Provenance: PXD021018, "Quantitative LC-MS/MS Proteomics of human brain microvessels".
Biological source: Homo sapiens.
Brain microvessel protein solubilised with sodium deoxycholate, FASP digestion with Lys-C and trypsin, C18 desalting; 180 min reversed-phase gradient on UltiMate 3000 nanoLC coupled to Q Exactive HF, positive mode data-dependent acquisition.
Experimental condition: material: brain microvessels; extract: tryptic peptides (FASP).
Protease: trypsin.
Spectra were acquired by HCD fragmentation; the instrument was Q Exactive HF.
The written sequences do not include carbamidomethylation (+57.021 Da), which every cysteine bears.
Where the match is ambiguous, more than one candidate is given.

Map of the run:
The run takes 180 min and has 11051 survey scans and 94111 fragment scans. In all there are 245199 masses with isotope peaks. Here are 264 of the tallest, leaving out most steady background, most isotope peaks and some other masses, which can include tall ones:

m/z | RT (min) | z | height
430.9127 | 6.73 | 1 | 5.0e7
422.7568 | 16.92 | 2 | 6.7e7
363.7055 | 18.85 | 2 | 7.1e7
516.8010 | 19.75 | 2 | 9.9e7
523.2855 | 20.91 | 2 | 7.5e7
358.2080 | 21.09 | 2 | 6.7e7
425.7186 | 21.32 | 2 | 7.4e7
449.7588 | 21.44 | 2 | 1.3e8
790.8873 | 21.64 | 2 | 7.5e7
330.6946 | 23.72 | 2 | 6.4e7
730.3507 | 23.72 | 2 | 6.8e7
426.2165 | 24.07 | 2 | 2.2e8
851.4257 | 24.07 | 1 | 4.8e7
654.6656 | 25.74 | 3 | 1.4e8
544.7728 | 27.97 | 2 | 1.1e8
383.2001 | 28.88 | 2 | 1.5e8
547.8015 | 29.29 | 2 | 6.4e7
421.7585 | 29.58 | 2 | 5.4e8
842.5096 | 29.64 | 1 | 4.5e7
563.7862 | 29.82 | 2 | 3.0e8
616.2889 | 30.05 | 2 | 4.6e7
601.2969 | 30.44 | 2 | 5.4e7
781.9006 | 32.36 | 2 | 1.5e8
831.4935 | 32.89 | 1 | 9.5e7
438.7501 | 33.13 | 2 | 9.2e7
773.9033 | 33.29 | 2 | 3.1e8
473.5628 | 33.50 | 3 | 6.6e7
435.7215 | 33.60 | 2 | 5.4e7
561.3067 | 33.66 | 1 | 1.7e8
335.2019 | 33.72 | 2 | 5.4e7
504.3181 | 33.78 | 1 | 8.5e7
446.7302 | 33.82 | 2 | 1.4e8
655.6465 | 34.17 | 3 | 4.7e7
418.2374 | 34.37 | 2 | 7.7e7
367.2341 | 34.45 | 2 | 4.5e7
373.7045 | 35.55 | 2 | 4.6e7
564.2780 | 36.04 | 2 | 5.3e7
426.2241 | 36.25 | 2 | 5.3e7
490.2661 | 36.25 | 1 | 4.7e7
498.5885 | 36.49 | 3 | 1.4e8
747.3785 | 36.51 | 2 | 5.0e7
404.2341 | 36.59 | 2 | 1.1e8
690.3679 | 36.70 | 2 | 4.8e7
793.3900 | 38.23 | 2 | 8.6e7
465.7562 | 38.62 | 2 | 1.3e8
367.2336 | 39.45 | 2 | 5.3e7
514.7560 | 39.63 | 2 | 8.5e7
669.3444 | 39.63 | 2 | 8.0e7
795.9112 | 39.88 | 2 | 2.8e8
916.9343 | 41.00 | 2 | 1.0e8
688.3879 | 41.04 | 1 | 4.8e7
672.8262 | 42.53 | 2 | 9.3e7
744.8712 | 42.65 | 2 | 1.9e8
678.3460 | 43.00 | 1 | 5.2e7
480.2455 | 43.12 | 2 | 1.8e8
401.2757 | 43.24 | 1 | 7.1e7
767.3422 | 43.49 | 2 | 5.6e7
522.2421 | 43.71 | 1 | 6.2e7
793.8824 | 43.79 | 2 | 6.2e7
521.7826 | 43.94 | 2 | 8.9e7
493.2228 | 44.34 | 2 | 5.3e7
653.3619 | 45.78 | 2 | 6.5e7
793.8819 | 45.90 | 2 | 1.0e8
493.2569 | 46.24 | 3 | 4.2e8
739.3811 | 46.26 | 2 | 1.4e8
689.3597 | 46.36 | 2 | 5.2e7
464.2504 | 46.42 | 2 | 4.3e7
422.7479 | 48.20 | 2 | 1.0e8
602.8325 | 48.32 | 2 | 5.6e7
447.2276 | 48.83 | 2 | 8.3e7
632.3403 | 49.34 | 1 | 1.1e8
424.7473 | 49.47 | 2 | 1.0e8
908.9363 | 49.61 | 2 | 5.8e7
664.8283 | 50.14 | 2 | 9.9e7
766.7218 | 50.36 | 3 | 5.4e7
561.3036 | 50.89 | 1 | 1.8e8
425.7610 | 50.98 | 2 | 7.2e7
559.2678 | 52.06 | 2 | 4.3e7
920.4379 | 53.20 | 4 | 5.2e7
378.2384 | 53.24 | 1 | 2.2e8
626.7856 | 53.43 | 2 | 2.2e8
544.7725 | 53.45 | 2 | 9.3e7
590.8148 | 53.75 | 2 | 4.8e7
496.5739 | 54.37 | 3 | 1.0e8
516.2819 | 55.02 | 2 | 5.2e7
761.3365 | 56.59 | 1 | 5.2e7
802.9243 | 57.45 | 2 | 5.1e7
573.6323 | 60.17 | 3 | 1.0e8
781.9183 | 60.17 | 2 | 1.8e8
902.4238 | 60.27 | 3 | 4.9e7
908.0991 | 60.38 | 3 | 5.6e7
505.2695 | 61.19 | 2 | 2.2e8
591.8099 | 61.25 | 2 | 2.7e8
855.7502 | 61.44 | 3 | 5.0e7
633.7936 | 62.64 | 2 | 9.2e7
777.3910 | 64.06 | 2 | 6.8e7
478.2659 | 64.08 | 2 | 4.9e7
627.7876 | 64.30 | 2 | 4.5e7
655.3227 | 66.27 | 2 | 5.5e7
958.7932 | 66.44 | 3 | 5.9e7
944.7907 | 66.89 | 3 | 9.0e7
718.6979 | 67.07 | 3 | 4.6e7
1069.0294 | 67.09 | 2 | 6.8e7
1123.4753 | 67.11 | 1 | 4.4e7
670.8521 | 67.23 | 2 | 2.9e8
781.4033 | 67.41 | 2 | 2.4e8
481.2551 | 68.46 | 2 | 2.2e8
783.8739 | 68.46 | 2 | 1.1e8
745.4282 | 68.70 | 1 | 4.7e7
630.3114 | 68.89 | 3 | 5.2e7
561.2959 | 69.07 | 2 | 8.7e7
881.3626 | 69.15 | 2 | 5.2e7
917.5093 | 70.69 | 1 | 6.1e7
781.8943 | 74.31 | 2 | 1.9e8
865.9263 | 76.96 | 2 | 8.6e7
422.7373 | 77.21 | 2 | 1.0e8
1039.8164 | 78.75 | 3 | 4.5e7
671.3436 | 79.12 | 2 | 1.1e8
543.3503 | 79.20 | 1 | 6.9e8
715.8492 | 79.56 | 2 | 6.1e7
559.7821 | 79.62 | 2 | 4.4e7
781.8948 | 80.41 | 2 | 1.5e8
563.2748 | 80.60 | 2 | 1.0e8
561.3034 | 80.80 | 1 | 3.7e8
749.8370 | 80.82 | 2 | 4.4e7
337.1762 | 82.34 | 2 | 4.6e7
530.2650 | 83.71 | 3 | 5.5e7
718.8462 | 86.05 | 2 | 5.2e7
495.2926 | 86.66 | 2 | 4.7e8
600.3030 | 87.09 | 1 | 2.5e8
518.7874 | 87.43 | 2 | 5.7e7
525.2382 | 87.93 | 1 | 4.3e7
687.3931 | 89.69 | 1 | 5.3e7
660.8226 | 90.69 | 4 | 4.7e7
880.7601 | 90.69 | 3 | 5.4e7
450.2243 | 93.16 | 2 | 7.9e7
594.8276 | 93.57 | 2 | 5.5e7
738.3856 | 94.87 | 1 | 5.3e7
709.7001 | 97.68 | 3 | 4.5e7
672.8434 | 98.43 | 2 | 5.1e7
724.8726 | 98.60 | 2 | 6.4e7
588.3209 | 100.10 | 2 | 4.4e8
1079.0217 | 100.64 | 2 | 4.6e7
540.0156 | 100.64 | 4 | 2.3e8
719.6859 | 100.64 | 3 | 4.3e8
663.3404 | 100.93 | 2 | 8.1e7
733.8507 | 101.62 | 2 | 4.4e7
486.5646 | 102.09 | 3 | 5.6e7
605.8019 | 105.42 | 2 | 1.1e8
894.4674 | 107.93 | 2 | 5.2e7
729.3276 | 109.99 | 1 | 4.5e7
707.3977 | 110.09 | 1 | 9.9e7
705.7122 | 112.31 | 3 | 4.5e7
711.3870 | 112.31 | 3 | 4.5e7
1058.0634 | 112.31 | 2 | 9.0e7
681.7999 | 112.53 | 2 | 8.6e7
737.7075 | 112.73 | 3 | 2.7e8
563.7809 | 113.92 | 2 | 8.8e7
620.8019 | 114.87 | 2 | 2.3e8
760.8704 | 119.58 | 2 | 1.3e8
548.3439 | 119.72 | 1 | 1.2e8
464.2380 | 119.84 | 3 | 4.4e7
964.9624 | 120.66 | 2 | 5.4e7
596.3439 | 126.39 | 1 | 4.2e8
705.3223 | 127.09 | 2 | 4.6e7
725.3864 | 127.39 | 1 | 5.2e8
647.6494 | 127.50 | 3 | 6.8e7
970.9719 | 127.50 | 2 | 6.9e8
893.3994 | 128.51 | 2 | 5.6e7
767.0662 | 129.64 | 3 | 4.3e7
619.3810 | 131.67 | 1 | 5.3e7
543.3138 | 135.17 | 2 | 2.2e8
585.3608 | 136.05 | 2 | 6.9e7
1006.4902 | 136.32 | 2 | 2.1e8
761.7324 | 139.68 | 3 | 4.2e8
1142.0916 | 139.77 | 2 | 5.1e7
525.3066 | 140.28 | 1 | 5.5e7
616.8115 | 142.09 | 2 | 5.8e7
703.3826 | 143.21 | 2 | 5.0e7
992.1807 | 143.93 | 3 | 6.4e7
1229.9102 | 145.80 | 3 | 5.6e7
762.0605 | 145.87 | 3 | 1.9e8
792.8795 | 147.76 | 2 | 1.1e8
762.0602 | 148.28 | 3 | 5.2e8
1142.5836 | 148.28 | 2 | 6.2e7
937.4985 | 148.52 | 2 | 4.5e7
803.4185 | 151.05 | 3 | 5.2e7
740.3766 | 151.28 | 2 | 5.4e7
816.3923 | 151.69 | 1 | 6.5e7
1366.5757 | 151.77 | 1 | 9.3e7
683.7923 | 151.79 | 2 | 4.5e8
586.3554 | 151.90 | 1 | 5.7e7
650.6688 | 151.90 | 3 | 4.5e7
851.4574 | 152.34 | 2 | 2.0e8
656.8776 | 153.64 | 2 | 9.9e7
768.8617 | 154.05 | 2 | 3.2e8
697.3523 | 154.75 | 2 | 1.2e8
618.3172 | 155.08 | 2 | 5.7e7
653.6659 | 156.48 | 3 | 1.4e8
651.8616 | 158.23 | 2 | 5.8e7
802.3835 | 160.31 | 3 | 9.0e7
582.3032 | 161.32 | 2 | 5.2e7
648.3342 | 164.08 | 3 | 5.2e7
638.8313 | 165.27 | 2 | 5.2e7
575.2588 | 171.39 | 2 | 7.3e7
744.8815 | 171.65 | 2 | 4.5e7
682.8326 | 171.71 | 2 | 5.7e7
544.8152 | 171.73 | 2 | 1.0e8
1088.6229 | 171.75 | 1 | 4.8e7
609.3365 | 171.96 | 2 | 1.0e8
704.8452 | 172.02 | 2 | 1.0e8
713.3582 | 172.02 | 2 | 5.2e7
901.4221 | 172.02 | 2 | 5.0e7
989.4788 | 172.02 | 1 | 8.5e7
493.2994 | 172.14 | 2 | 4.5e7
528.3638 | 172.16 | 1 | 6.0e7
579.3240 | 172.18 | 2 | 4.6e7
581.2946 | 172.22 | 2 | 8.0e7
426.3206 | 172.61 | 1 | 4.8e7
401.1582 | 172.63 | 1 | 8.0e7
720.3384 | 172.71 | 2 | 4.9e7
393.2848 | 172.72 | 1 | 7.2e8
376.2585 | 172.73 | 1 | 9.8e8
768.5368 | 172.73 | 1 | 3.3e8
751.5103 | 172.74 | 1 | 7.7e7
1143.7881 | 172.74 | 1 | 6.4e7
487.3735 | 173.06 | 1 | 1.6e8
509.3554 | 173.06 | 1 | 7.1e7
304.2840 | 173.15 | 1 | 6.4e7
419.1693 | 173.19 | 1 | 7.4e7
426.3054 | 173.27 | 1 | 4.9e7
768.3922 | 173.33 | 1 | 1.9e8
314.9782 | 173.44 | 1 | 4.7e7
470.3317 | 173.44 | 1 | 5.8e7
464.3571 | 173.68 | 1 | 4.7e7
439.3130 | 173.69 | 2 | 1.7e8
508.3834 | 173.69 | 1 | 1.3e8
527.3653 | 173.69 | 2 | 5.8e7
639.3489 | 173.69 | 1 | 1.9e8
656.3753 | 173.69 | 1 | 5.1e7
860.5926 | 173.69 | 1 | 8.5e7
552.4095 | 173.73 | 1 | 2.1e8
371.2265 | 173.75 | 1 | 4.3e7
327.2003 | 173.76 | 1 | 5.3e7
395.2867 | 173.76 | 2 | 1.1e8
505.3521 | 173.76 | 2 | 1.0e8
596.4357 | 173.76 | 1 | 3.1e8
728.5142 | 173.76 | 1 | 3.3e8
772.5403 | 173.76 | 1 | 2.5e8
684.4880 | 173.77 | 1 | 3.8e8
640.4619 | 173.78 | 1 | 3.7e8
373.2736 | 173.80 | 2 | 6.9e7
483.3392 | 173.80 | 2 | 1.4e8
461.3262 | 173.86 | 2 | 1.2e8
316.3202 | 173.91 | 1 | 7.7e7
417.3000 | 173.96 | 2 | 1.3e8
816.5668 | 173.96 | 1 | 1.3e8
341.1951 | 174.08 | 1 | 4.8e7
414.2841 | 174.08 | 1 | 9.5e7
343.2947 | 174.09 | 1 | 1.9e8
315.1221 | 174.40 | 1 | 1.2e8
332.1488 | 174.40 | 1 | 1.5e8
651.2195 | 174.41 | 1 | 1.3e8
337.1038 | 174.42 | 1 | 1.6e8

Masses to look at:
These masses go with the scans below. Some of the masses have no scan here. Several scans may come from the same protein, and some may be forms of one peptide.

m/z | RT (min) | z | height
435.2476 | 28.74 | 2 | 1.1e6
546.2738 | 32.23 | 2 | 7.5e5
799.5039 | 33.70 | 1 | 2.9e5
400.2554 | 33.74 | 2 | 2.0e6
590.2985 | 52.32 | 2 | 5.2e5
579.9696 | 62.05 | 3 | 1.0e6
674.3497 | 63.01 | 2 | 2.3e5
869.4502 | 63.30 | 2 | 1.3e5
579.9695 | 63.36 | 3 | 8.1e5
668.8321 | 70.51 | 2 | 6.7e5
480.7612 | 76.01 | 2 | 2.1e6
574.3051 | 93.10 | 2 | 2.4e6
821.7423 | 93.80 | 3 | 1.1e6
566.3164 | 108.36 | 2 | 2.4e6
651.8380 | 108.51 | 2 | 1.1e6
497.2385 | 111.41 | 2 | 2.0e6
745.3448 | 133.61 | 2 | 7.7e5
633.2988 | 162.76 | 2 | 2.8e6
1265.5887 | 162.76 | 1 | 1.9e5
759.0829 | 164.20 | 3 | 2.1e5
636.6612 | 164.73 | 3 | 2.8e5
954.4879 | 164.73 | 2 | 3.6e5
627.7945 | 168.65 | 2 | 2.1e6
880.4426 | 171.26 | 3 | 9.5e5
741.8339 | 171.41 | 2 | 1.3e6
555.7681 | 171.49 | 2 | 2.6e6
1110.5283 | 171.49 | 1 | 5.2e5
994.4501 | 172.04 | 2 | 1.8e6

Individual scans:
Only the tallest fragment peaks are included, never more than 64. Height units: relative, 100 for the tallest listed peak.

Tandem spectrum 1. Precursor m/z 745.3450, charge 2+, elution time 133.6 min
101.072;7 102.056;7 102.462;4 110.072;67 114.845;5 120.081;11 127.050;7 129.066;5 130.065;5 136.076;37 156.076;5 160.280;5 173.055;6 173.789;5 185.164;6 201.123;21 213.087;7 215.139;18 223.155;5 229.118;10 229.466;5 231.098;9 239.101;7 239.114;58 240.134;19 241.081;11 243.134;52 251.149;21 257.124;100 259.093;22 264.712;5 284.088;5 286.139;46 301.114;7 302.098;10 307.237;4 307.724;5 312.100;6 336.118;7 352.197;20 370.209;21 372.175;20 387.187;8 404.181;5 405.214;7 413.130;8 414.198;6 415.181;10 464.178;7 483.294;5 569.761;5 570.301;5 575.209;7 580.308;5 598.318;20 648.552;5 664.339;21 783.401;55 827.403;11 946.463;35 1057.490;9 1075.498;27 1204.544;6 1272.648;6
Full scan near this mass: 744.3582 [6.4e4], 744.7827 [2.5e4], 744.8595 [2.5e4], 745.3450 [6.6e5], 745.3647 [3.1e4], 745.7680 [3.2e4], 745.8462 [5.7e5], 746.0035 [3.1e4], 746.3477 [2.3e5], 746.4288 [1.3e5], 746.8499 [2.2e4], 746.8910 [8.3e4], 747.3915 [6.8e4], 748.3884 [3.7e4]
Peak identities:
ion	m/z
y2	257.124
y3	370.209
y4	483.294
y5	598.318
y7	783.401
y8	946.463
y9	1075.498
y10	1204.544
b2	173.055
b3	286.139
b4	415.181
y1-H2O	102.056
y2-H2O	239.114
y3-H2O	352.197
y5-H2O	580.308
y9-H2O	1057.490
a4	387.187
DL-CO internal	201.123
LE-CO internal	215.139
LH-CO internal	223.155
DL internal	229.118
EE-CO internal	231.098
EE-H2O internal	241.081
LE internal	243.134
LH internal	251.149
EE internal	259.093
GQD internal	301.114
LEE internal	372.175
GQDL internal	414.198
YGQD internal	464.178
immonium Q	101.072
immonium H	110.072
immonium Y	136.076
Leading candidate: GDLEEYGQDLLHT 0.99
Protein: Nicotinamide phosphoribosyltransferase (NAMPT, P43490)

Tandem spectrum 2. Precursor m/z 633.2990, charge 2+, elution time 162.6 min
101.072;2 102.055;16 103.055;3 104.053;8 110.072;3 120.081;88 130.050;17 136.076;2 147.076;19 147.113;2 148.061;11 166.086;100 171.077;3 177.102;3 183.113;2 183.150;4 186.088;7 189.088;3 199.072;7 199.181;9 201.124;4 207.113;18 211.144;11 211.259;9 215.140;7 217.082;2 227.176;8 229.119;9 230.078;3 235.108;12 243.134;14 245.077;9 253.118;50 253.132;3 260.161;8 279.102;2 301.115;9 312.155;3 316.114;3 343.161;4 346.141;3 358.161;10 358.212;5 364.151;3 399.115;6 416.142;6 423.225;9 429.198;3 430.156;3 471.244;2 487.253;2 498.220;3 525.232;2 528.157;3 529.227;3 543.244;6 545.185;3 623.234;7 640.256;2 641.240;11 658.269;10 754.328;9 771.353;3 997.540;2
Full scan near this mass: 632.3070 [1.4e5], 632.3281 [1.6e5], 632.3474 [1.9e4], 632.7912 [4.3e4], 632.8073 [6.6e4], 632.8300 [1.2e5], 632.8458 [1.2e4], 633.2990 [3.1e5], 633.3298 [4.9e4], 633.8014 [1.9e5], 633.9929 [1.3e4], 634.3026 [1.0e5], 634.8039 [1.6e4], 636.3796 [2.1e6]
Peak identities:
ion	m/z
y1	166.086
y2	253.118
b2	229.119
b3	343.161
b5	529.227
b6	658.269
b7	771.353
y2-H2O	235.108
y3-H2O	364.151
b6-H2O	640.256
b6-NH3	641.240
b7-NH3	754.328
a2	201.124
NA internal	186.088
ES-CO internal	189.088
ES-H2O internal	199.072
LL-CO internal	199.181
EL-CO internal	215.140
ES internal	217.082
LL internal	227.176
DN internal	230.078
EL internal	243.134
DE internal	245.077
DNA internal	301.115
ADE internal	316.114
DEL internal	358.161
DNAD internal	416.142
ADEL internal	429.198
NADE internal	430.156
DELL internal	471.244
immonium E	102.055
immonium F	120.081
Leading candidate: IDNADELLESF 0.99
Protein: AP-2 complex subunit beta (AP2B1, P63010) (or a close relative)

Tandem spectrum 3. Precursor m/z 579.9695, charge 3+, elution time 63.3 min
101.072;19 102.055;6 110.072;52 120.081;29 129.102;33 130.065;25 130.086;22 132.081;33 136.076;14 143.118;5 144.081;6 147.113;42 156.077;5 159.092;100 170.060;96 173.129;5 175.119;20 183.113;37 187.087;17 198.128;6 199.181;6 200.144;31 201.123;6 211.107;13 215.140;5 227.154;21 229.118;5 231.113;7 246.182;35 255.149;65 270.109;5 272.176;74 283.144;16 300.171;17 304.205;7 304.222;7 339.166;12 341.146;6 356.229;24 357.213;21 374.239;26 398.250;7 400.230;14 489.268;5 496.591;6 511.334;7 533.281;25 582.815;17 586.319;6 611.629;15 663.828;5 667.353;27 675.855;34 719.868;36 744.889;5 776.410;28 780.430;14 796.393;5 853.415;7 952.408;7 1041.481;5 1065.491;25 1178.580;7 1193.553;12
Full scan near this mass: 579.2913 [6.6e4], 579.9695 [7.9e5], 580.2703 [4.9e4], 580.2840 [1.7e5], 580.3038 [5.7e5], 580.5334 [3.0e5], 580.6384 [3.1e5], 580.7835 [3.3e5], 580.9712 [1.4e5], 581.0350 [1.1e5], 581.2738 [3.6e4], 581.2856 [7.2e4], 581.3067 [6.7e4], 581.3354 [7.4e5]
Peak identities:
ion	m/z
y1	147.113
y2	246.182
y3	374.239
y4	489.268
y5	586.319
y10	1041.481
y13(2+)	719.868
y14(2+)	776.410
b2	300.171
b14(2+)	796.393
y1-H2O	129.102
y1-NH3	130.086
y3-H2O	356.229
y3-NH3	357.213
a2	272.176
PGD internal	270.109
PDQ internal	341.146
LQR internal	398.250
LLQR internal	511.334
immonium Q	101.072
immonium E	102.055
immonium W	159.092
Leading candidate: WLLQRPGDEGPDQVK 0.99
Protein: Semaphorin-3G (SEMA3G, Q9NS98)

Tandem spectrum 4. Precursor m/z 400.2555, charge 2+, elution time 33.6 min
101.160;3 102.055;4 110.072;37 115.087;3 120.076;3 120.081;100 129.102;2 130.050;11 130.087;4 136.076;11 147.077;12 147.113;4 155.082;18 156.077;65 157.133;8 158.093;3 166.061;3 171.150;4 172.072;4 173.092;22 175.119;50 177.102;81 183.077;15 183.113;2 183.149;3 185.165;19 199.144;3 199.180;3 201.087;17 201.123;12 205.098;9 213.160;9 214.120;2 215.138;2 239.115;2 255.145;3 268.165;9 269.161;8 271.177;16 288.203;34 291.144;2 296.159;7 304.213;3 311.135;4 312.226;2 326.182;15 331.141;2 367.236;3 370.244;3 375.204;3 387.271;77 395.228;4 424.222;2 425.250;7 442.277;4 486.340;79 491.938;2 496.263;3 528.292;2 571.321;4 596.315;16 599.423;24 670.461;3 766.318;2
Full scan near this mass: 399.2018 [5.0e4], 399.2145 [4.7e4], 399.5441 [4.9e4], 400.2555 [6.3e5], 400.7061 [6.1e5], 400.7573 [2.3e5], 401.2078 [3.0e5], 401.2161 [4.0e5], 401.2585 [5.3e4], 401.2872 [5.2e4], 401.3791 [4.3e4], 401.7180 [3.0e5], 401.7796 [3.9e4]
Peak identities:
ion	m/z
y1	175.119
y2	288.203
y3	387.271
y4	486.340
y5	599.423
y6	670.461
b2	201.087
y1-NH3	158.093
y2-NH3	271.177
y3-NH3	370.244
b2-H2O	183.077
b3-H2O	296.159
b4-H2O	395.228
a1	102.055
a2	173.092
VV-CO internal	171.150
IV-CO internal	185.165
VV internal	199.144
IV internal	213.160
IVV internal	312.226
Leading candidate: EAIVVIR 0.99
Protein: AP-2 complex subunit beta (AP2B1, P63010)

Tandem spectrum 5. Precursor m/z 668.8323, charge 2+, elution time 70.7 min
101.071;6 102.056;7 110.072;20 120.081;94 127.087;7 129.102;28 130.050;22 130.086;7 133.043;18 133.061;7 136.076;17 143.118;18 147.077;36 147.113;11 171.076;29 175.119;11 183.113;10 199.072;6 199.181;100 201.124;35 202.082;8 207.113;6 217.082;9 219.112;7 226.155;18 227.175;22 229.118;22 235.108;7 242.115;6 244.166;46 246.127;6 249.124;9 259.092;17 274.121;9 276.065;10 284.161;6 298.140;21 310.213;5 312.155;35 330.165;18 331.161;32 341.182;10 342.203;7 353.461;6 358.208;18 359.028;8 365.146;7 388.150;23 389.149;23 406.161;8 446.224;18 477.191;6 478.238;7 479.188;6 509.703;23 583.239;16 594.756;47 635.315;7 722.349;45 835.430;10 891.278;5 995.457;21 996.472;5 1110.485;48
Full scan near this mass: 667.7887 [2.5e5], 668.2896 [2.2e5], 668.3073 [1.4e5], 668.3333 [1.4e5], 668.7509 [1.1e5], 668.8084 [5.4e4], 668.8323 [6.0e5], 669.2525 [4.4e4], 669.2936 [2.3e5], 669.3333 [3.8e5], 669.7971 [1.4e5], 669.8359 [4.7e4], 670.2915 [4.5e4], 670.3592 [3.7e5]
Peak identities:
ion	m/z
y1	147.113
y2	244.166
y3	358.208
y5	635.315
y6	722.349
y7	835.430
y8	995.457
y9	1110.485
b2	227.175
b3	342.203
y1-H2O	129.102
y1-NH3	130.086
y2-H2O	226.155
y3-NH3	341.182
a2	199.181
SNY internal	365.146
LDC internal	389.149
SNYN internal	479.188
immonium C(cam)	133.043
immonium Y	136.076
Leading candidate: ILDCLSNYNPK 0.99
Protein: AP-2 complex subunit beta (AP2B1, P63010)

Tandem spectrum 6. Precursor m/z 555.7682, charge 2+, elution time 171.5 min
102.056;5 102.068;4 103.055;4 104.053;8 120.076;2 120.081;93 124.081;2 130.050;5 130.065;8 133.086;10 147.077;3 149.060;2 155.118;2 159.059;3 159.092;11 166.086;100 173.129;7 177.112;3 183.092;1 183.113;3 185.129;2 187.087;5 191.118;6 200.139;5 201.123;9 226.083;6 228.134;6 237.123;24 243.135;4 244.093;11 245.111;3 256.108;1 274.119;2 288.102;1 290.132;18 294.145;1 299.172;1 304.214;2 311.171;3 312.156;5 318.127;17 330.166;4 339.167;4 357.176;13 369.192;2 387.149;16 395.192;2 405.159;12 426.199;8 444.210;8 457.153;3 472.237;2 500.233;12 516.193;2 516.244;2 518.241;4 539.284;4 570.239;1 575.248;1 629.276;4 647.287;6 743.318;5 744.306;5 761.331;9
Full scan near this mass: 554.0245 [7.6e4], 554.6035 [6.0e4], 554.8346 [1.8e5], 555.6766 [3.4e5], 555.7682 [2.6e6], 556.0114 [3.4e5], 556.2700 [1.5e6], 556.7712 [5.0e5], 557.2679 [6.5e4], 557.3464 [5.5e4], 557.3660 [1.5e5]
Peak identities:
ion	m/z
y1	166.086
y2	237.123
b2	318.127
b3	405.159
b4	518.241
b5	647.287
b6	761.331
b3-H2O	387.149
b4-H2O	500.233
b5-H2O	629.276
b6-H2O	743.318
b6-NH3	744.306
a2	290.132
SI-CO internal	173.129
SI-H2O internal	183.113
IA internal	185.129
NI-CO internal	200.139
SI internal	201.123
EN-H2O internal	226.083
NI internal	228.134
IE internal	243.135
EN internal	244.093
WS-H2O internal	256.108
WS internal	274.119
NIA internal	299.172
SIE-H2O internal	312.156
SIE internal	330.166
IEN-H2O internal	339.167
IEN internal	357.176
SIEN internal	444.210
WSIE internal	516.244
immonium E	102.056
immonium M	104.053
immonium F	120.081
immonium W	159.092
Leading candidate: MWSIENIAF 0.99
Protein: Nicotinamide phosphoribosyltransferase (NAMPT, P43490)

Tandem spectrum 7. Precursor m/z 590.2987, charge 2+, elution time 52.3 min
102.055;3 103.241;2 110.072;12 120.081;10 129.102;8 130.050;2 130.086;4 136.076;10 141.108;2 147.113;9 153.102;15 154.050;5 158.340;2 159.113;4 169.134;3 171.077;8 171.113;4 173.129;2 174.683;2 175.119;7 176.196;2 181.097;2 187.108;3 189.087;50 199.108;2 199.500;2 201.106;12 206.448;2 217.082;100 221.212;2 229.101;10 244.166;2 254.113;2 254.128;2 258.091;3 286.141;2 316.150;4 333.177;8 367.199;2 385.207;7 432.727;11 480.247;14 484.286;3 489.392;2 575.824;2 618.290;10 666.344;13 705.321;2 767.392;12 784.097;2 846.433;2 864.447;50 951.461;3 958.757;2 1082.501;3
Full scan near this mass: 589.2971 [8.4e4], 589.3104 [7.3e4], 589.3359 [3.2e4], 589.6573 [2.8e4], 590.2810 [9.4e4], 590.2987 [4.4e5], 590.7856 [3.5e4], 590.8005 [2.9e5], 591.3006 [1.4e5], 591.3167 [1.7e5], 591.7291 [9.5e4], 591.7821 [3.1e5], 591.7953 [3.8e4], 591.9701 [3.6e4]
Peak identities:
ion	m/z
y1	147.113
y3	333.177
y4	480.247
y6	666.344
y7	767.392
y8	864.447
y8(2+)	432.727
b2	217.082
b3	316.150
y1-H2O	129.102
y1-NH3	130.086
y8-H2O	846.433
a2	189.087
SV-CO internal	159.113
PT-CO internal	171.113
PT-H2O internal	181.097
SV internal	187.108
PT internal	199.108
PTS internal	286.141
VPTS internal	385.207
immonium E	102.055
immonium F	120.081
Leading candidate: SEVPTSVFGEK 0.99
Protein: Nucleolar protein 56 (NOP56, O00567)

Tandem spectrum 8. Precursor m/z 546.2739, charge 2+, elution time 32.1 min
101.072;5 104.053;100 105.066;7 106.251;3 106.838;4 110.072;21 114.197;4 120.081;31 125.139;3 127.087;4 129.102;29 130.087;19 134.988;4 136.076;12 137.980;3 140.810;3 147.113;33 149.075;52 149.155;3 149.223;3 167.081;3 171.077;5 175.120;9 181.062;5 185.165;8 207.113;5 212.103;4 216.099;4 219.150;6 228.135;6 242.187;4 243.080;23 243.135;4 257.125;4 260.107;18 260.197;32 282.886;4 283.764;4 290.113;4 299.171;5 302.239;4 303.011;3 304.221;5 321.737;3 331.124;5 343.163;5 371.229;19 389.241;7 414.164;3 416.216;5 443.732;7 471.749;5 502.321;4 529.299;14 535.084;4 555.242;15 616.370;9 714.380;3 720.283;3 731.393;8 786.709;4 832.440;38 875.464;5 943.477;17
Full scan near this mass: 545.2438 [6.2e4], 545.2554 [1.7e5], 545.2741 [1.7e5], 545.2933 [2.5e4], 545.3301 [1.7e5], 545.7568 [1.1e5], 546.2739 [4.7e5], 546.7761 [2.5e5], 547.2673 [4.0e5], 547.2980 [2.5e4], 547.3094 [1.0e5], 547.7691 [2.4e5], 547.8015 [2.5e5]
Peak identities:
ion	m/z
y1	147.113
y2	260.197
y3	389.241
y4	502.321
y5	616.370
y6	731.393
y7	832.440
b2	260.107
y1-H2O	129.102
y1-NH3	130.087
y2-H2O	242.187
y3-H2O	371.229
y8-NH3	943.477
y8-H2O(2+)	471.749
b2-NH3	243.080
NL internal	228.135
LE internal	243.135
TDN internal	331.124
DNL internal	343.163
immonium Q	101.072
immonium M	104.053
Leading candidate: MQTDNLELK 0.99
Protein: AP-2 complex subunit beta (AP2B1, P63010) (or a close relative)

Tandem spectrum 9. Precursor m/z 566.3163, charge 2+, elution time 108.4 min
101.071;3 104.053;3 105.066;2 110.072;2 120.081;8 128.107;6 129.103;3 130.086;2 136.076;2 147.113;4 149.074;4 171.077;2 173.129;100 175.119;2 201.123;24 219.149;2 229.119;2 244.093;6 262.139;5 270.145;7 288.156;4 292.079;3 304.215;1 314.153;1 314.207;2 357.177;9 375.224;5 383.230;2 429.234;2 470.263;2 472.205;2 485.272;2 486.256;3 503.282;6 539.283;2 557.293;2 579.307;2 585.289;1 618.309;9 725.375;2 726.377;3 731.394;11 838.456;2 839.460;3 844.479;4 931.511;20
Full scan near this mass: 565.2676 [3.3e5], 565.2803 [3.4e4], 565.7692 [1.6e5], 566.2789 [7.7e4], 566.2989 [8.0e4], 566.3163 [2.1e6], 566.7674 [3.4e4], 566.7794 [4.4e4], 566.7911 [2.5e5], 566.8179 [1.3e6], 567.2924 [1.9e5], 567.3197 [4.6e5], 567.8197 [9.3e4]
Peak identities:
ion	m/z
y1	147.113
y2	262.139
y3	375.224
y4	503.282
y5	618.309
y6	731.394
y7	844.479
y8	931.511
b2	201.123
b3	288.156
y1-H2O	129.103
y1-NH3	130.086
y4-H2O	485.272
y4-NH3	486.256
b3-H2O	270.145
b4-H2O	383.230
a2	173.129
LD internal	229.119
DQ internal	244.093
ISL internal	314.207
LDQ internal	357.177
SLLD internal	429.234
LLDQ internal	470.263
DQLD internal	472.205
immonium Q	101.071
Leading candidate: SISLLDQLDK 0.99
Protein: Nucleolar protein 56 (NOP56, O00567)

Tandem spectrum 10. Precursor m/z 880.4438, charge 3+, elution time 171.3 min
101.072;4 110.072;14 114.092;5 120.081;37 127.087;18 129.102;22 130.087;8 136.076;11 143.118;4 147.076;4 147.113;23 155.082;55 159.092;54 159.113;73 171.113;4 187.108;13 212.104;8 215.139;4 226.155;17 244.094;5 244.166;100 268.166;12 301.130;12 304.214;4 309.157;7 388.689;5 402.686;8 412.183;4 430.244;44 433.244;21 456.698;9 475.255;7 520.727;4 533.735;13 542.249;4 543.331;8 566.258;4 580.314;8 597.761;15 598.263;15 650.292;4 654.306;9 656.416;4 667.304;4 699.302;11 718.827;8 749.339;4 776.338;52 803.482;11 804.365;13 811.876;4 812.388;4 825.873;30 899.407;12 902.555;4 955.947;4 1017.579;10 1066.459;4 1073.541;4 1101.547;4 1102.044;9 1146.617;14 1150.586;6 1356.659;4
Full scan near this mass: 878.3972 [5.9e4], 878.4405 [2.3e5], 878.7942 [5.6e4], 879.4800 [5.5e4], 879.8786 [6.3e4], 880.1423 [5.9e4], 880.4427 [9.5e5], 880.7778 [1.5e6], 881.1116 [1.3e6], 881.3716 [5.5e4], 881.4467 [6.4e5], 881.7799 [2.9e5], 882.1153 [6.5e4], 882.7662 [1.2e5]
Peak identities:
ion	m/z
y1	147.113
y2	244.166
y3	430.244
y4	543.331
y5	656.416
y6	803.482
y7	902.555
y8	1017.579
y9	1146.617
y19(2+)	1101.547
b2	187.108
b16(2+)	811.876
y1-H2O	129.102
y1-NH3	130.087
y2-H2O	226.155
a2	159.113
PG-CO internal	127.087
PG internal	155.082
GPG internal	212.104
DQ internal	244.094
PGPG internal	309.157
PGGAE internal	412.183
DVFL internal	475.255
immonium Q	101.072
immonium H	110.072
immonium F	120.081
immonium W	159.092
y19(2+) 13C	1102.044
Leading candidate: SVPGPGGAETHFDQLEDVFLLWPK 0.90
Protein: Semaphorin-3G (SEMA3G, Q9NS98)

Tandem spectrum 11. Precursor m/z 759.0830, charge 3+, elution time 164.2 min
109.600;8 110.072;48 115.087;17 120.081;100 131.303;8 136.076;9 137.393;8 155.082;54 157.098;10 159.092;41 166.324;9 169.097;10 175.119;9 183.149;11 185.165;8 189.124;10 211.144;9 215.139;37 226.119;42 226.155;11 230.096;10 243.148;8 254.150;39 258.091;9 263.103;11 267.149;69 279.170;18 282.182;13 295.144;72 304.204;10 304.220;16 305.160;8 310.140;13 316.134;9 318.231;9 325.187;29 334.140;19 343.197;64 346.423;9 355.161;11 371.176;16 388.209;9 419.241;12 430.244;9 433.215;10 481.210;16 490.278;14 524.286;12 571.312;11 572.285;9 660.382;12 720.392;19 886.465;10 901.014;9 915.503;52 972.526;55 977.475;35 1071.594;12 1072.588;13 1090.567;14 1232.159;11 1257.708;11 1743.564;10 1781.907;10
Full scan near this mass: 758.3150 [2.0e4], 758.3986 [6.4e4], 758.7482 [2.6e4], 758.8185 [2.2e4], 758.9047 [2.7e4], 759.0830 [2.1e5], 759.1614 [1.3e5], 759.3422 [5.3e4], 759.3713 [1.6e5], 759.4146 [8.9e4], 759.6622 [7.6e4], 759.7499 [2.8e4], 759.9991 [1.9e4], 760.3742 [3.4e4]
Peak identities:
ion	m/z
y1	175.119
y3	419.241
y4	490.278
y6	660.382
y9	915.503
y10	972.526
y11	1071.594
b2	211.144
b7	720.392
b9	977.475
b10	1090.567
y2-NH3	305.160
a2	183.149
VGP internal	254.150
IAP internal	282.182
PPD internal	310.140
TGIA internal	343.197
LPC internal	371.176
immonium F	120.081
Leading candidate: LPPDPSLPCILVGPGTGIAPFR picked at isotope +1 0.99
Protein: Nitric oxide synthase 3 (NOS3, P29474)

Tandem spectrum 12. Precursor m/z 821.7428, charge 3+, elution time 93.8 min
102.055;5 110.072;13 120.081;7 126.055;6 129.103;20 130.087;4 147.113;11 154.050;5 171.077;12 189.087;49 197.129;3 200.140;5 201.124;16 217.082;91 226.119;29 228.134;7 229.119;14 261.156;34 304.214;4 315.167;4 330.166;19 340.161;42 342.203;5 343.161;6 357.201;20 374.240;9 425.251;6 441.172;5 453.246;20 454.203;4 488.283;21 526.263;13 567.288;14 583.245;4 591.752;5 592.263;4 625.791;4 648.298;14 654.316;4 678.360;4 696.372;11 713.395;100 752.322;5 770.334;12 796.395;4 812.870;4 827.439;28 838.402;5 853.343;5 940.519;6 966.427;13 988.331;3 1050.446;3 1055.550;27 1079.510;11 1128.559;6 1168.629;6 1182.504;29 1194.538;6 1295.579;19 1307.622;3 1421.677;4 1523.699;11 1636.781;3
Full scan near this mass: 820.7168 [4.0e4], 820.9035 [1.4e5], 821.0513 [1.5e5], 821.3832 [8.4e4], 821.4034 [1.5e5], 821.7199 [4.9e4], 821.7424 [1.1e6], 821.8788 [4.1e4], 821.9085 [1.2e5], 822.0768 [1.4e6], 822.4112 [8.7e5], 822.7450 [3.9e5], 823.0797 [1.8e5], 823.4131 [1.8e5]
Peak identities:
ion	m/z
y1	147.113
y2	261.156
y3	374.240
y4	488.283
y6	713.395
y6(2+)	357.201
y7	827.439
y8	940.519
y9	1055.550
y10	1168.629
b2	217.082
b3	330.166
b7	770.334
b11	1182.504
b11(2+)	591.752
b12	1295.579
b12(2+)	648.298
b14	1523.699
b15	1636.781
y1-H2O	129.103
y1-NH3	130.087
y6-NH3	696.372
b7-H2O	752.322
b10-H2O	1050.446
b11-NH3(2+)	583.245
a2	189.087
NL-CO internal	200.140
IS internal	201.124
PQ internal	226.119
NL internal	228.134
LD internal	229.119
SNL internal	315.167
NPQ internal	340.161
LLD internal	342.203
DLN internal	343.161
SESH internal	441.172
LNPQ internal	453.246
NPQN internal	454.203
PNSNL internal	526.263
PQNIN internal	567.288
immonium E	102.055
immonium H	110.072
Leading candidate: SEISESHPNSNLLDLNPQNINK 0.99
Protein: AP-2 complex subunit beta (AP2B1, P63010)

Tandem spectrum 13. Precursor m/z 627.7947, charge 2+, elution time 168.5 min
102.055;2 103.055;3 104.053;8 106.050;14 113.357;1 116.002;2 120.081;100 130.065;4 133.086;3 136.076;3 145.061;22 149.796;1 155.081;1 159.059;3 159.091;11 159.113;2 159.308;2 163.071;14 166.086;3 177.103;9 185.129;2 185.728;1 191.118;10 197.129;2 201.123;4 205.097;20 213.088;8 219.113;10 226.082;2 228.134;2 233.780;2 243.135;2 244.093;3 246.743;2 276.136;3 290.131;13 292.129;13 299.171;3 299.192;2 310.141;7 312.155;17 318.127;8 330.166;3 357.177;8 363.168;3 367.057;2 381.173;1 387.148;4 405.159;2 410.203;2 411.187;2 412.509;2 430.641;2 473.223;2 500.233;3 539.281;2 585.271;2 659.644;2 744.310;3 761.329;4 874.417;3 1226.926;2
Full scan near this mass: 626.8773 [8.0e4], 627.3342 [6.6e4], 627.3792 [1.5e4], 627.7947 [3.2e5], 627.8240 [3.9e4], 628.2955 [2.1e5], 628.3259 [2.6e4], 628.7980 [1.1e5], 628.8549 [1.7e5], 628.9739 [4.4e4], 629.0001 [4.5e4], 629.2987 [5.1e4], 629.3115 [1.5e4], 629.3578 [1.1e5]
Against scan 6, this peptide measures about 144.05 Da heavier. Shared peaks include that scan's b2, b3 and b6. Moved by the same mass: scan 6's y1 to 310.141 (y3 here), y2 to 381.173 (y4 here).
Peak identities:
ion	m/z
y1	106.050
y2	163.071
y3	310.141
y4	381.173
b2	318.127
b3	405.159
b6	761.329
b7	874.417
y2-H2O	145.061
y3-H2O	292.129
y4-H2O	363.168
b3-H2O	387.148
b4-H2O	500.233
b6-NH3	744.310
a2	290.131
FG-CO internal	177.103
IA internal	185.129
AF-CO internal	191.118
SI internal	201.123
FG internal	205.097
AF internal	219.113
EN-H2O internal	226.082
NI internal	228.134
IE internal	243.135
EN internal	244.093
AFG internal	276.136
NIA internal	299.171
SIE-H2O internal	312.155
SIE internal	330.166
IEN internal	357.177
immonium E	102.055
immonium M	104.053
immonium F	120.081
immonium W	159.091
Leading candidate: MWSIENIAFGS 0.99
Protein: Nicotinamide phosphoribosyltransferase (NAMPT, P43490)

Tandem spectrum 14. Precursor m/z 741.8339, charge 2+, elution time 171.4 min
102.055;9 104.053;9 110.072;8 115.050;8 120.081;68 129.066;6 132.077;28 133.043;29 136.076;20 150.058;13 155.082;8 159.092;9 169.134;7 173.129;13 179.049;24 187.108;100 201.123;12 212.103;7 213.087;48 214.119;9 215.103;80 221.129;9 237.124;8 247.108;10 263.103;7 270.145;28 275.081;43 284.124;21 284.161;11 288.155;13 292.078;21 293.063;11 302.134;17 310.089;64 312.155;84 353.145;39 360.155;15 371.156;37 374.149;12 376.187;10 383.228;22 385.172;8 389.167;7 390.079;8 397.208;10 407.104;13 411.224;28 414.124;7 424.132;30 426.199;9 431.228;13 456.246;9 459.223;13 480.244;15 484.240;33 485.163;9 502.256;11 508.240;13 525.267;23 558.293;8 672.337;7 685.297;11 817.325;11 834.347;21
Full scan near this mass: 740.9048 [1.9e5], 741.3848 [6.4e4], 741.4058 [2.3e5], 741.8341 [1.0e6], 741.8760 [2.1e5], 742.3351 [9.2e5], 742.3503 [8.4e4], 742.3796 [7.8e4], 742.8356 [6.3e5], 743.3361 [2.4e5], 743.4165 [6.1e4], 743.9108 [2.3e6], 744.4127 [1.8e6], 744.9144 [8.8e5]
Peak identities:
ion	m/z
y1	150.058
y2	310.089
y3	424.132
y7	834.347
b2	215.103
b3	302.134
b4	389.167
y2-H2O	292.078
y3-NH3	407.104
y7-NH3	817.325
b3-H2O	284.124
b4-H2O	371.156
b5-H2O	484.240
a2	187.108
SL-CO internal	173.129
SL internal	201.123
PD internal	213.087
VN internal	214.119
SSL-H2O internal	270.145
NC internal	275.081
SSL internal	288.155
PDV internal	312.155
FPD internal	360.155
VNC internal	374.149
PDVV internal	411.224
FPDV internal	459.223
PDVVN internal	525.267
PDVVNC internal	685.297
immonium M	104.053
immonium F	120.081
immonium C(cam)	133.043
Leading candidate: DVSSLFPDVVNCM 0.99
Protein: AP-2 complex subunit beta (AP2B1, P63010)

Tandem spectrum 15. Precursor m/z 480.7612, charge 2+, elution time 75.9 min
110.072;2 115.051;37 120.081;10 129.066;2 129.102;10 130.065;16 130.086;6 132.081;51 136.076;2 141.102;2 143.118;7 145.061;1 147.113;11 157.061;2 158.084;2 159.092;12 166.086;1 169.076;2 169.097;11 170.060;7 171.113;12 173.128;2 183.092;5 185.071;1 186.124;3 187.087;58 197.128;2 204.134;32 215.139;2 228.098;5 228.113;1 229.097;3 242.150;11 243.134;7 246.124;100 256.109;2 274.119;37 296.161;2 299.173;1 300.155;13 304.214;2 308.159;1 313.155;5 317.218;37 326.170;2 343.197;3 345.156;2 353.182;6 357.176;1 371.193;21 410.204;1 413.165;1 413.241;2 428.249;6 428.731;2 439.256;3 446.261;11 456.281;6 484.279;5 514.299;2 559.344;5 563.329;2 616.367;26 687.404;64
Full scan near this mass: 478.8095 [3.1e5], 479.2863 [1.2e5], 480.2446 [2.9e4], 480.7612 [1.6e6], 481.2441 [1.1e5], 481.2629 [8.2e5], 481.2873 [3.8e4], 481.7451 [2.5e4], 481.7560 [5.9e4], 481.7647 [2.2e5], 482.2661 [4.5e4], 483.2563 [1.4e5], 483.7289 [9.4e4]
Peak identities:
ion	m/z
y1	147.113
y2	204.134
y3	317.218
y4	446.261
y5	559.344
y6	616.367
y7	687.404
b2	274.119
b3	345.156
y1-H2O	129.102
y1-NH3	130.086
y2-H2O	186.124
y4-H2O	428.249
y8-NH3(2+)	428.731
b2-H2O	256.109
a2	246.124
AG internal	129.066
GL-CO internal	143.118
GL internal	171.113
LE-CO internal	215.139
AGL internal	242.150
LE internal	243.134
GLE internal	300.155
AGLE internal	371.193
GLEL internal	413.241
immonium W	159.092
Leading candidate: SWAGLELGK 0.99
Protein: Semaphorin-3G (SEMA3G, Q9NS98)

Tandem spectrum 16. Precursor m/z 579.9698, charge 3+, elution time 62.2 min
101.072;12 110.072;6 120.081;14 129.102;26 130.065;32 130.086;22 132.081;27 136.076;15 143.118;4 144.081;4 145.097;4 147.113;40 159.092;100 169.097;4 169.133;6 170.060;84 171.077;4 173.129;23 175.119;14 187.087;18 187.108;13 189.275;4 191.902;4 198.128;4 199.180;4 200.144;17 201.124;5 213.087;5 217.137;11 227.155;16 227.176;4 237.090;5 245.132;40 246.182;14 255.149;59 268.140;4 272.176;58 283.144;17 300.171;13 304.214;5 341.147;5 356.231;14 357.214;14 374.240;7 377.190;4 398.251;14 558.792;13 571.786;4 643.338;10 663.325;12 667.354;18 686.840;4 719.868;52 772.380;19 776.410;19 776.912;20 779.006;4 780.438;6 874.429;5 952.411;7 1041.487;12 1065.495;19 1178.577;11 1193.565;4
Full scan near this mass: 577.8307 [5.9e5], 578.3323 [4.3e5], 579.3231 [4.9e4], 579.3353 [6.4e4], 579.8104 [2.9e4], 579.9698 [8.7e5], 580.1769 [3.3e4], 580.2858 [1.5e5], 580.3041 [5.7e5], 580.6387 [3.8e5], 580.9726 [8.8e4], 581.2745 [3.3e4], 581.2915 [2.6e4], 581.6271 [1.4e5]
The same precursor as scan 3. The peaks in common include that scan's b2, y1, y2, y3, y10, y13(2+) and y14(2+).
Peak identities:
ion	m/z
y1	147.113
y2	246.182
y3	374.240
y6	643.338
y7	772.380
y10	1041.487
y12(2+)	663.325
y13(2+)	719.868
y14(2+)	776.410
b2	300.171
y1-H2O	129.102
y1-NH3	130.086
y3-H2O	356.231
y3-NH3	357.214
a2	272.176
LL-CO internal	199.180
PD internal	213.087
LL internal	227.176
PDQ internal	341.147
LQR internal	398.251
immonium Q	101.072
immonium W	159.092
y14(2+) 13C	776.912
Leading candidate: WLLQRPGDEGPDQVK 0.99
Protein: Semaphorin-3G (SEMA3G, Q9NS98)

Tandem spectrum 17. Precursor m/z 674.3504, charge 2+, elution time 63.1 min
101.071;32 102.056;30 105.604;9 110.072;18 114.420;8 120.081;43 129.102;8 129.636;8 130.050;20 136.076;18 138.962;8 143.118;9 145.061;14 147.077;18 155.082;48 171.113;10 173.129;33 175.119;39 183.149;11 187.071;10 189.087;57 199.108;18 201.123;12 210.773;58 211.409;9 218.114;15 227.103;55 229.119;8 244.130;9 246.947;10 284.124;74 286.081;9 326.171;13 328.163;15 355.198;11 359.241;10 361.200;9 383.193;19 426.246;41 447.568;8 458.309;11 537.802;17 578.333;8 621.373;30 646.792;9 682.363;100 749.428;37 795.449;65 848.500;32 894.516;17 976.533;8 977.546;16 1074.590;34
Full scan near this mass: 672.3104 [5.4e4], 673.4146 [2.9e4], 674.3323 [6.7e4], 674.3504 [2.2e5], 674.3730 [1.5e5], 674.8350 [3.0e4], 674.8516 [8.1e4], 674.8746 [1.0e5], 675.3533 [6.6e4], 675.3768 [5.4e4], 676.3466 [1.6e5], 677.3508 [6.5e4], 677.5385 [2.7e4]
Peak identities:
ion	m/z
y1	175.119
y3	359.241
y4	458.309
y5	621.373
y6	749.428
y7	848.500
y8	977.546
y9	1074.590
y9(2+)	537.802
b2	145.061
GEP internal	284.124
PEV internal	326.171
immonium Q	101.071
immonium E	102.056
immonium Y	136.076
Leading candidate: SGEPEVQYVALR 0.99
Protein: AP-2 complex subunit beta (AP2B1, P63010)

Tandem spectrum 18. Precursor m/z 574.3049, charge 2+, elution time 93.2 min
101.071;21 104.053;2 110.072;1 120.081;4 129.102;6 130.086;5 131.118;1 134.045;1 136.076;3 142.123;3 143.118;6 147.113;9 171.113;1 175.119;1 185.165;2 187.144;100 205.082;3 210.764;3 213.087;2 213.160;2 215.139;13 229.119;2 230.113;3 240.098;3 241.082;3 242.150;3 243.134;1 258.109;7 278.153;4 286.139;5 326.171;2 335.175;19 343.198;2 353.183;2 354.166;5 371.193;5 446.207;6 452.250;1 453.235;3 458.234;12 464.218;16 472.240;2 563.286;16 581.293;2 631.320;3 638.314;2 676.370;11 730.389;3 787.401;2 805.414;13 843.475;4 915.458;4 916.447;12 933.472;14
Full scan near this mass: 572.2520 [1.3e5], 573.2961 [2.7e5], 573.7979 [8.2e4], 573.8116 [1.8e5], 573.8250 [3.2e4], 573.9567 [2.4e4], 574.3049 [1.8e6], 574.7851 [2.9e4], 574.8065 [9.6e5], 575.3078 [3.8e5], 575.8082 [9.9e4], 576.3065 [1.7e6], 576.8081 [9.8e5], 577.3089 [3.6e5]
Peak identities:
ion	m/z
y1	147.113
y2	278.153
y3	335.175
y4	464.218
y5	563.286
y6	676.370
y7	805.414
y8	933.472
b2	215.139
b3	343.198
b4	472.240
y1-H2O	129.102
y1-NH3	130.086
y4-H2O	446.207
y7-H2O	787.401
y8-H2O	915.458
y8-NH3	916.447
y8-H2O(2+)	458.234
b3-NH3	326.171
a2	187.144
IV-CO internal	185.165
IV internal	213.160
VE internal	229.119
QE-CO internal	230.113
QE-H2O internal	240.098
LQ internal	242.150
EI internal	243.134
QE internal	258.109
VEG internal	286.139
LQE-H2O internal	353.183
LQE internal	371.193
immonium Q	101.071
immonium M	104.053
Leading candidate: TLQEIVEGMK 0.99
Protein: Nicotinamide phosphoribosyltransferase (NAMPT, P43490)

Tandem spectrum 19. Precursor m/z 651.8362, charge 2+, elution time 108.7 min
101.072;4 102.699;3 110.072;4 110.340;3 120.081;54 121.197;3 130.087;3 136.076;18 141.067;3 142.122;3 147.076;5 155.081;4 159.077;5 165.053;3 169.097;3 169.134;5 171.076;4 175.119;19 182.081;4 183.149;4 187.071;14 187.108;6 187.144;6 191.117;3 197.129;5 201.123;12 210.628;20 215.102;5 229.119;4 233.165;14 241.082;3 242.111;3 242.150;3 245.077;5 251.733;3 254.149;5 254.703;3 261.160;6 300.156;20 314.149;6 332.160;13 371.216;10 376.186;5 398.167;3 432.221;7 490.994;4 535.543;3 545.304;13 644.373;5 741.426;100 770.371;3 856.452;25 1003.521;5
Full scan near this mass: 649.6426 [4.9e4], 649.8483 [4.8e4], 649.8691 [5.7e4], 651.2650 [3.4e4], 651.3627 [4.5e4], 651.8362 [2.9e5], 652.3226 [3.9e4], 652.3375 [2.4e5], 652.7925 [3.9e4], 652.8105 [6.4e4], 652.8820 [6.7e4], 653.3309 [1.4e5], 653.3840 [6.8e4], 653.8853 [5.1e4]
Peak identities:
ion	m/z
y1	175.119
y3	432.221
y4	545.304
y5	644.373
y6	741.426
y6(2+)	371.216
y7	856.452
y8	1003.521
b2	187.071
b3	300.156
a2	159.077
PV-CO internal	169.134
PV internal	197.129
DL-CO internal	201.123
DL internal	229.119
LF-CO internal	233.165
IQ internal	242.150
LF internal	261.160
DLF internal	376.186
immonium Q	101.072
immonium F	120.081
Leading candidate: ADLFDPVIQER 0.99
Protein: Creatine kinase U-type, mitochondrial (CKMT1A, P12532)

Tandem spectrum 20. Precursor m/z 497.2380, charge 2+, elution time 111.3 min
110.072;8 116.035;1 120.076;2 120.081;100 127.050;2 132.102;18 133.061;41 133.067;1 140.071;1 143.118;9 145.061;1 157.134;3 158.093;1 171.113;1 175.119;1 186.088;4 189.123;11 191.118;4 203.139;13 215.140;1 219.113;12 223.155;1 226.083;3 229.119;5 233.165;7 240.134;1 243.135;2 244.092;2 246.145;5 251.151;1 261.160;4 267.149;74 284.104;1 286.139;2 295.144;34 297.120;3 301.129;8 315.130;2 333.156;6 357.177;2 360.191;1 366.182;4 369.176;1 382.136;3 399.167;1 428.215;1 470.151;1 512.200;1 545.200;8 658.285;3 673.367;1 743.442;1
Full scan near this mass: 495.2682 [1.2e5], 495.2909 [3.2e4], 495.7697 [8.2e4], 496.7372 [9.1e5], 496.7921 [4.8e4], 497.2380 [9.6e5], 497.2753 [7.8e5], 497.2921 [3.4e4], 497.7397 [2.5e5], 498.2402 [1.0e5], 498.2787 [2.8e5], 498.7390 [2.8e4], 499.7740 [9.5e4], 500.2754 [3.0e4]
Peak identities:
ion	m/z
y1	132.102
y2	189.123
b2	301.129
b4	545.200
b5	658.285
y2-H2O	171.113
HED internal	382.136
immonium H	110.072
immonium F	120.081
Leading candidate: YHEDIFGL 0.75
Protein: Nitric oxide synthase 3 (NOS3, P29474), if the peptide is right

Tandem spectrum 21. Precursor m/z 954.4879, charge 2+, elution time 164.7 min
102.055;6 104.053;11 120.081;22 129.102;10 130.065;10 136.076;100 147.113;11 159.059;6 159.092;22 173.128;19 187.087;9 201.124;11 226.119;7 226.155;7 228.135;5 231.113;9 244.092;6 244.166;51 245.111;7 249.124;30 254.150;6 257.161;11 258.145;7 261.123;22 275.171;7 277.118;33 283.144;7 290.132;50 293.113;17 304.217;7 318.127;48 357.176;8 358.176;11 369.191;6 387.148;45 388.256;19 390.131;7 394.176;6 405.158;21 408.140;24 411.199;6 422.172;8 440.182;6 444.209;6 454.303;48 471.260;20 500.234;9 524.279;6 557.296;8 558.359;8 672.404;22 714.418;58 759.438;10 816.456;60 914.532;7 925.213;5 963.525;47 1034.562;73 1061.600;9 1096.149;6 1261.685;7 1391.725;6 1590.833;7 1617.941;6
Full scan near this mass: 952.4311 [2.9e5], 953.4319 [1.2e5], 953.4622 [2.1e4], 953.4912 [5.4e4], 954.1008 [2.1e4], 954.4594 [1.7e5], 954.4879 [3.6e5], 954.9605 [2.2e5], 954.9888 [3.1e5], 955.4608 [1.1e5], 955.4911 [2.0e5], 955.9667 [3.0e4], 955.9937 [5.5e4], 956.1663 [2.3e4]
Compared with scan 13, this peptide measures about 653.39 Da heavier. The peaks in common include scan 13's b2 and b3. Moved by the same mass: scan 13's y1 to 759.438 (y8 here), y2 to 816.456 (y9 here), y3 to 963.525 (y10 here), y4 to 1034.562 (y11 here).
Peak identities:
ion	m/z
y1	147.113
y2	275.171
y3	388.256
y5	558.359
y7	672.404
y8	759.438
y9	816.456
y10	963.525
y11	1034.562
y13	1261.685
y16	1590.833
b2	318.127
b3	405.158
y1-H2O	129.102
y2-H2O	257.161
y2-NH3	258.145
b3-H2O	387.148
b4-H2O	500.234
a2	290.132
SI-CO internal	173.128
SI internal	201.124
NI internal	228.135
EN internal	244.092
IEN internal	357.176
SIEN internal	444.209
immonium E	102.055
immonium M	104.053
immonium F	120.081
immonium W	159.092
Leading candidate: MWSIENIAFGSGGGLLQK 0.99
Protein: Nicotinamide phosphoribosyltransferase (NAMPT, P43490)

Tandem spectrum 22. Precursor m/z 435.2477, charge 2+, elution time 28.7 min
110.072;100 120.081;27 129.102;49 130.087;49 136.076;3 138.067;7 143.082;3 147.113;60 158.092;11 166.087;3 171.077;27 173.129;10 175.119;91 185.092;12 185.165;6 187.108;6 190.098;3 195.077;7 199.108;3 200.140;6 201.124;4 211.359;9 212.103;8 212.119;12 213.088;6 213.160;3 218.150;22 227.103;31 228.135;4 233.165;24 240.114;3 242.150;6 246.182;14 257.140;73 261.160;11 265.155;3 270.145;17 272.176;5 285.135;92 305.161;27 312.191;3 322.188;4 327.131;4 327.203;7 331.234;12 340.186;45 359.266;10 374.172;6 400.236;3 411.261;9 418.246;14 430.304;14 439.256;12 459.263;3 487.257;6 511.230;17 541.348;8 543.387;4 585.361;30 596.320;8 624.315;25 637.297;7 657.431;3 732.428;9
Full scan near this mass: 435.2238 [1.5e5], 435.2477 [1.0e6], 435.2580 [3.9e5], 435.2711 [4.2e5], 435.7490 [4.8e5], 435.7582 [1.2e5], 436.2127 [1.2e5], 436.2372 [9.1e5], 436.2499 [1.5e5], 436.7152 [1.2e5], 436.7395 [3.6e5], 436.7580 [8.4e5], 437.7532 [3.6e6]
Peak identities:
ion	m/z
y1	147.113
y2	246.182
y3	359.266
y5	585.361
y6	732.428
b2	285.135
b4	511.230
b5	624.315
y1-H2O	129.102
y1-NH3	130.087
a2	257.140
a5	596.320
LV-CO internal	185.165
PE-CO internal	199.108
LV internal	213.160
PE internal	227.103
PEL internal	340.186
FPE internal	374.172
PELV internal	439.256
FPEL internal	487.257
immonium H	110.072
immonium F	120.081
Leading candidate: HFPELVK 0.95
Protein: Nucleolar protein 56 (NOP56, O00567)

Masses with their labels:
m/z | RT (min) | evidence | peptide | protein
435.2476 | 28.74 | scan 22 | HFPELVK | NOP56
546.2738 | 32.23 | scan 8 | MQTDNLELK | AP2B1 (or a close relative)
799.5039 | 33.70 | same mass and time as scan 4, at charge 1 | EAIVVIR | AP2B1
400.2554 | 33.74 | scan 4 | EAIVVIR | AP2B1
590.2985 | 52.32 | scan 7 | SEVPTSVFGEK | NOP56
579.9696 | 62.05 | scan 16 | WLLQRPGDEGPDQVK | SEMA3G
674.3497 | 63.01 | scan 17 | SGEPEVQYVALR | AP2B1
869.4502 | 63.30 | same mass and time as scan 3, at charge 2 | WLLQRPGDEGPDQVK | SEMA3G
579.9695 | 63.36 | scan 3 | WLLQRPGDEGPDQVK | SEMA3G
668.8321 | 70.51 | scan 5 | ILDCLSNYNPK | AP2B1
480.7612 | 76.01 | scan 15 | SWAGLELGK | SEMA3G
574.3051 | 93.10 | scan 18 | TLQEIVEGMK | NAMPT
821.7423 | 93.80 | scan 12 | SEISESHPNSNLLDLNPQNINK | AP2B1
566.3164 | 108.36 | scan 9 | SISLLDQLDK | NOP56
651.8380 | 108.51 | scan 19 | ADLFDPVIQER | CKMT1A
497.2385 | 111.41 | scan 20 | YHEDIFGL (uncertain) | NOS3, if the peptide is right
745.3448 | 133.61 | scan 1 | GDLEEYGQDLLHT | NAMPT
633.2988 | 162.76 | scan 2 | IDNADELLESF | AP2B1 (or a close relative)
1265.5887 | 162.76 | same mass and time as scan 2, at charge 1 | IDNADELLESF | AP2B1 (or a close relative)
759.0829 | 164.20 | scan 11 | LPPDPSLPCILVGPGTGIAPFR picked at isotope +1 | NOS3
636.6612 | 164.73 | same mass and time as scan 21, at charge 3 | MWSIENIAFGSGGGLLQK | NAMPT
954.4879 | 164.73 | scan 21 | MWSIENIAFGSGGGLLQK | NAMPT
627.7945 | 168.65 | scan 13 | MWSIENIAFGS | NAMPT
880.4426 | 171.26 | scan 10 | SVPGPGGAETHFDQLEDVFLLWPK | SEMA3G
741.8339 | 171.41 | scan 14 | DVSSLFPDVVNCM | AP2B1
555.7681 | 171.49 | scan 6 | MWSIENIAF | NAMPT
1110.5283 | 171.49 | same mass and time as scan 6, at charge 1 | MWSIENIAF | NAMPT
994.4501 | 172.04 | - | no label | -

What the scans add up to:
- Scans 1, 6, 13, 18 and 21: 5 peptides of Nicotinamide phosphoribosyltransferase (NAMPT, P43490). These scans cover residues 360-369, 372-389 and 448-460 of its 491 residues.
- Scans 2, 4, 5, 8, 12, 14 and 17: 7 peptides of AP-2 complex subunit beta (AP2B1, P63010). These scans cover residues 46-66, 185-206, 222-232, 293-304, 409-415 and 459-469 of its 937 residues. 2 of the peptides could also come from a close relative.
- Scans 3, 10, 15 and 16: 3 peptides of Semaphorin-3G (SEMA3G, Q9NS98). These scans cover residues 295-318, 614-628 and 754-762 of its 782 residues.
- Scans 7, 9 and 22: 3 peptides of Nucleolar protein 56 (NOP56, O00567). These scans cover residues 171-180, 196-202 and 386-396 of its 594 residues.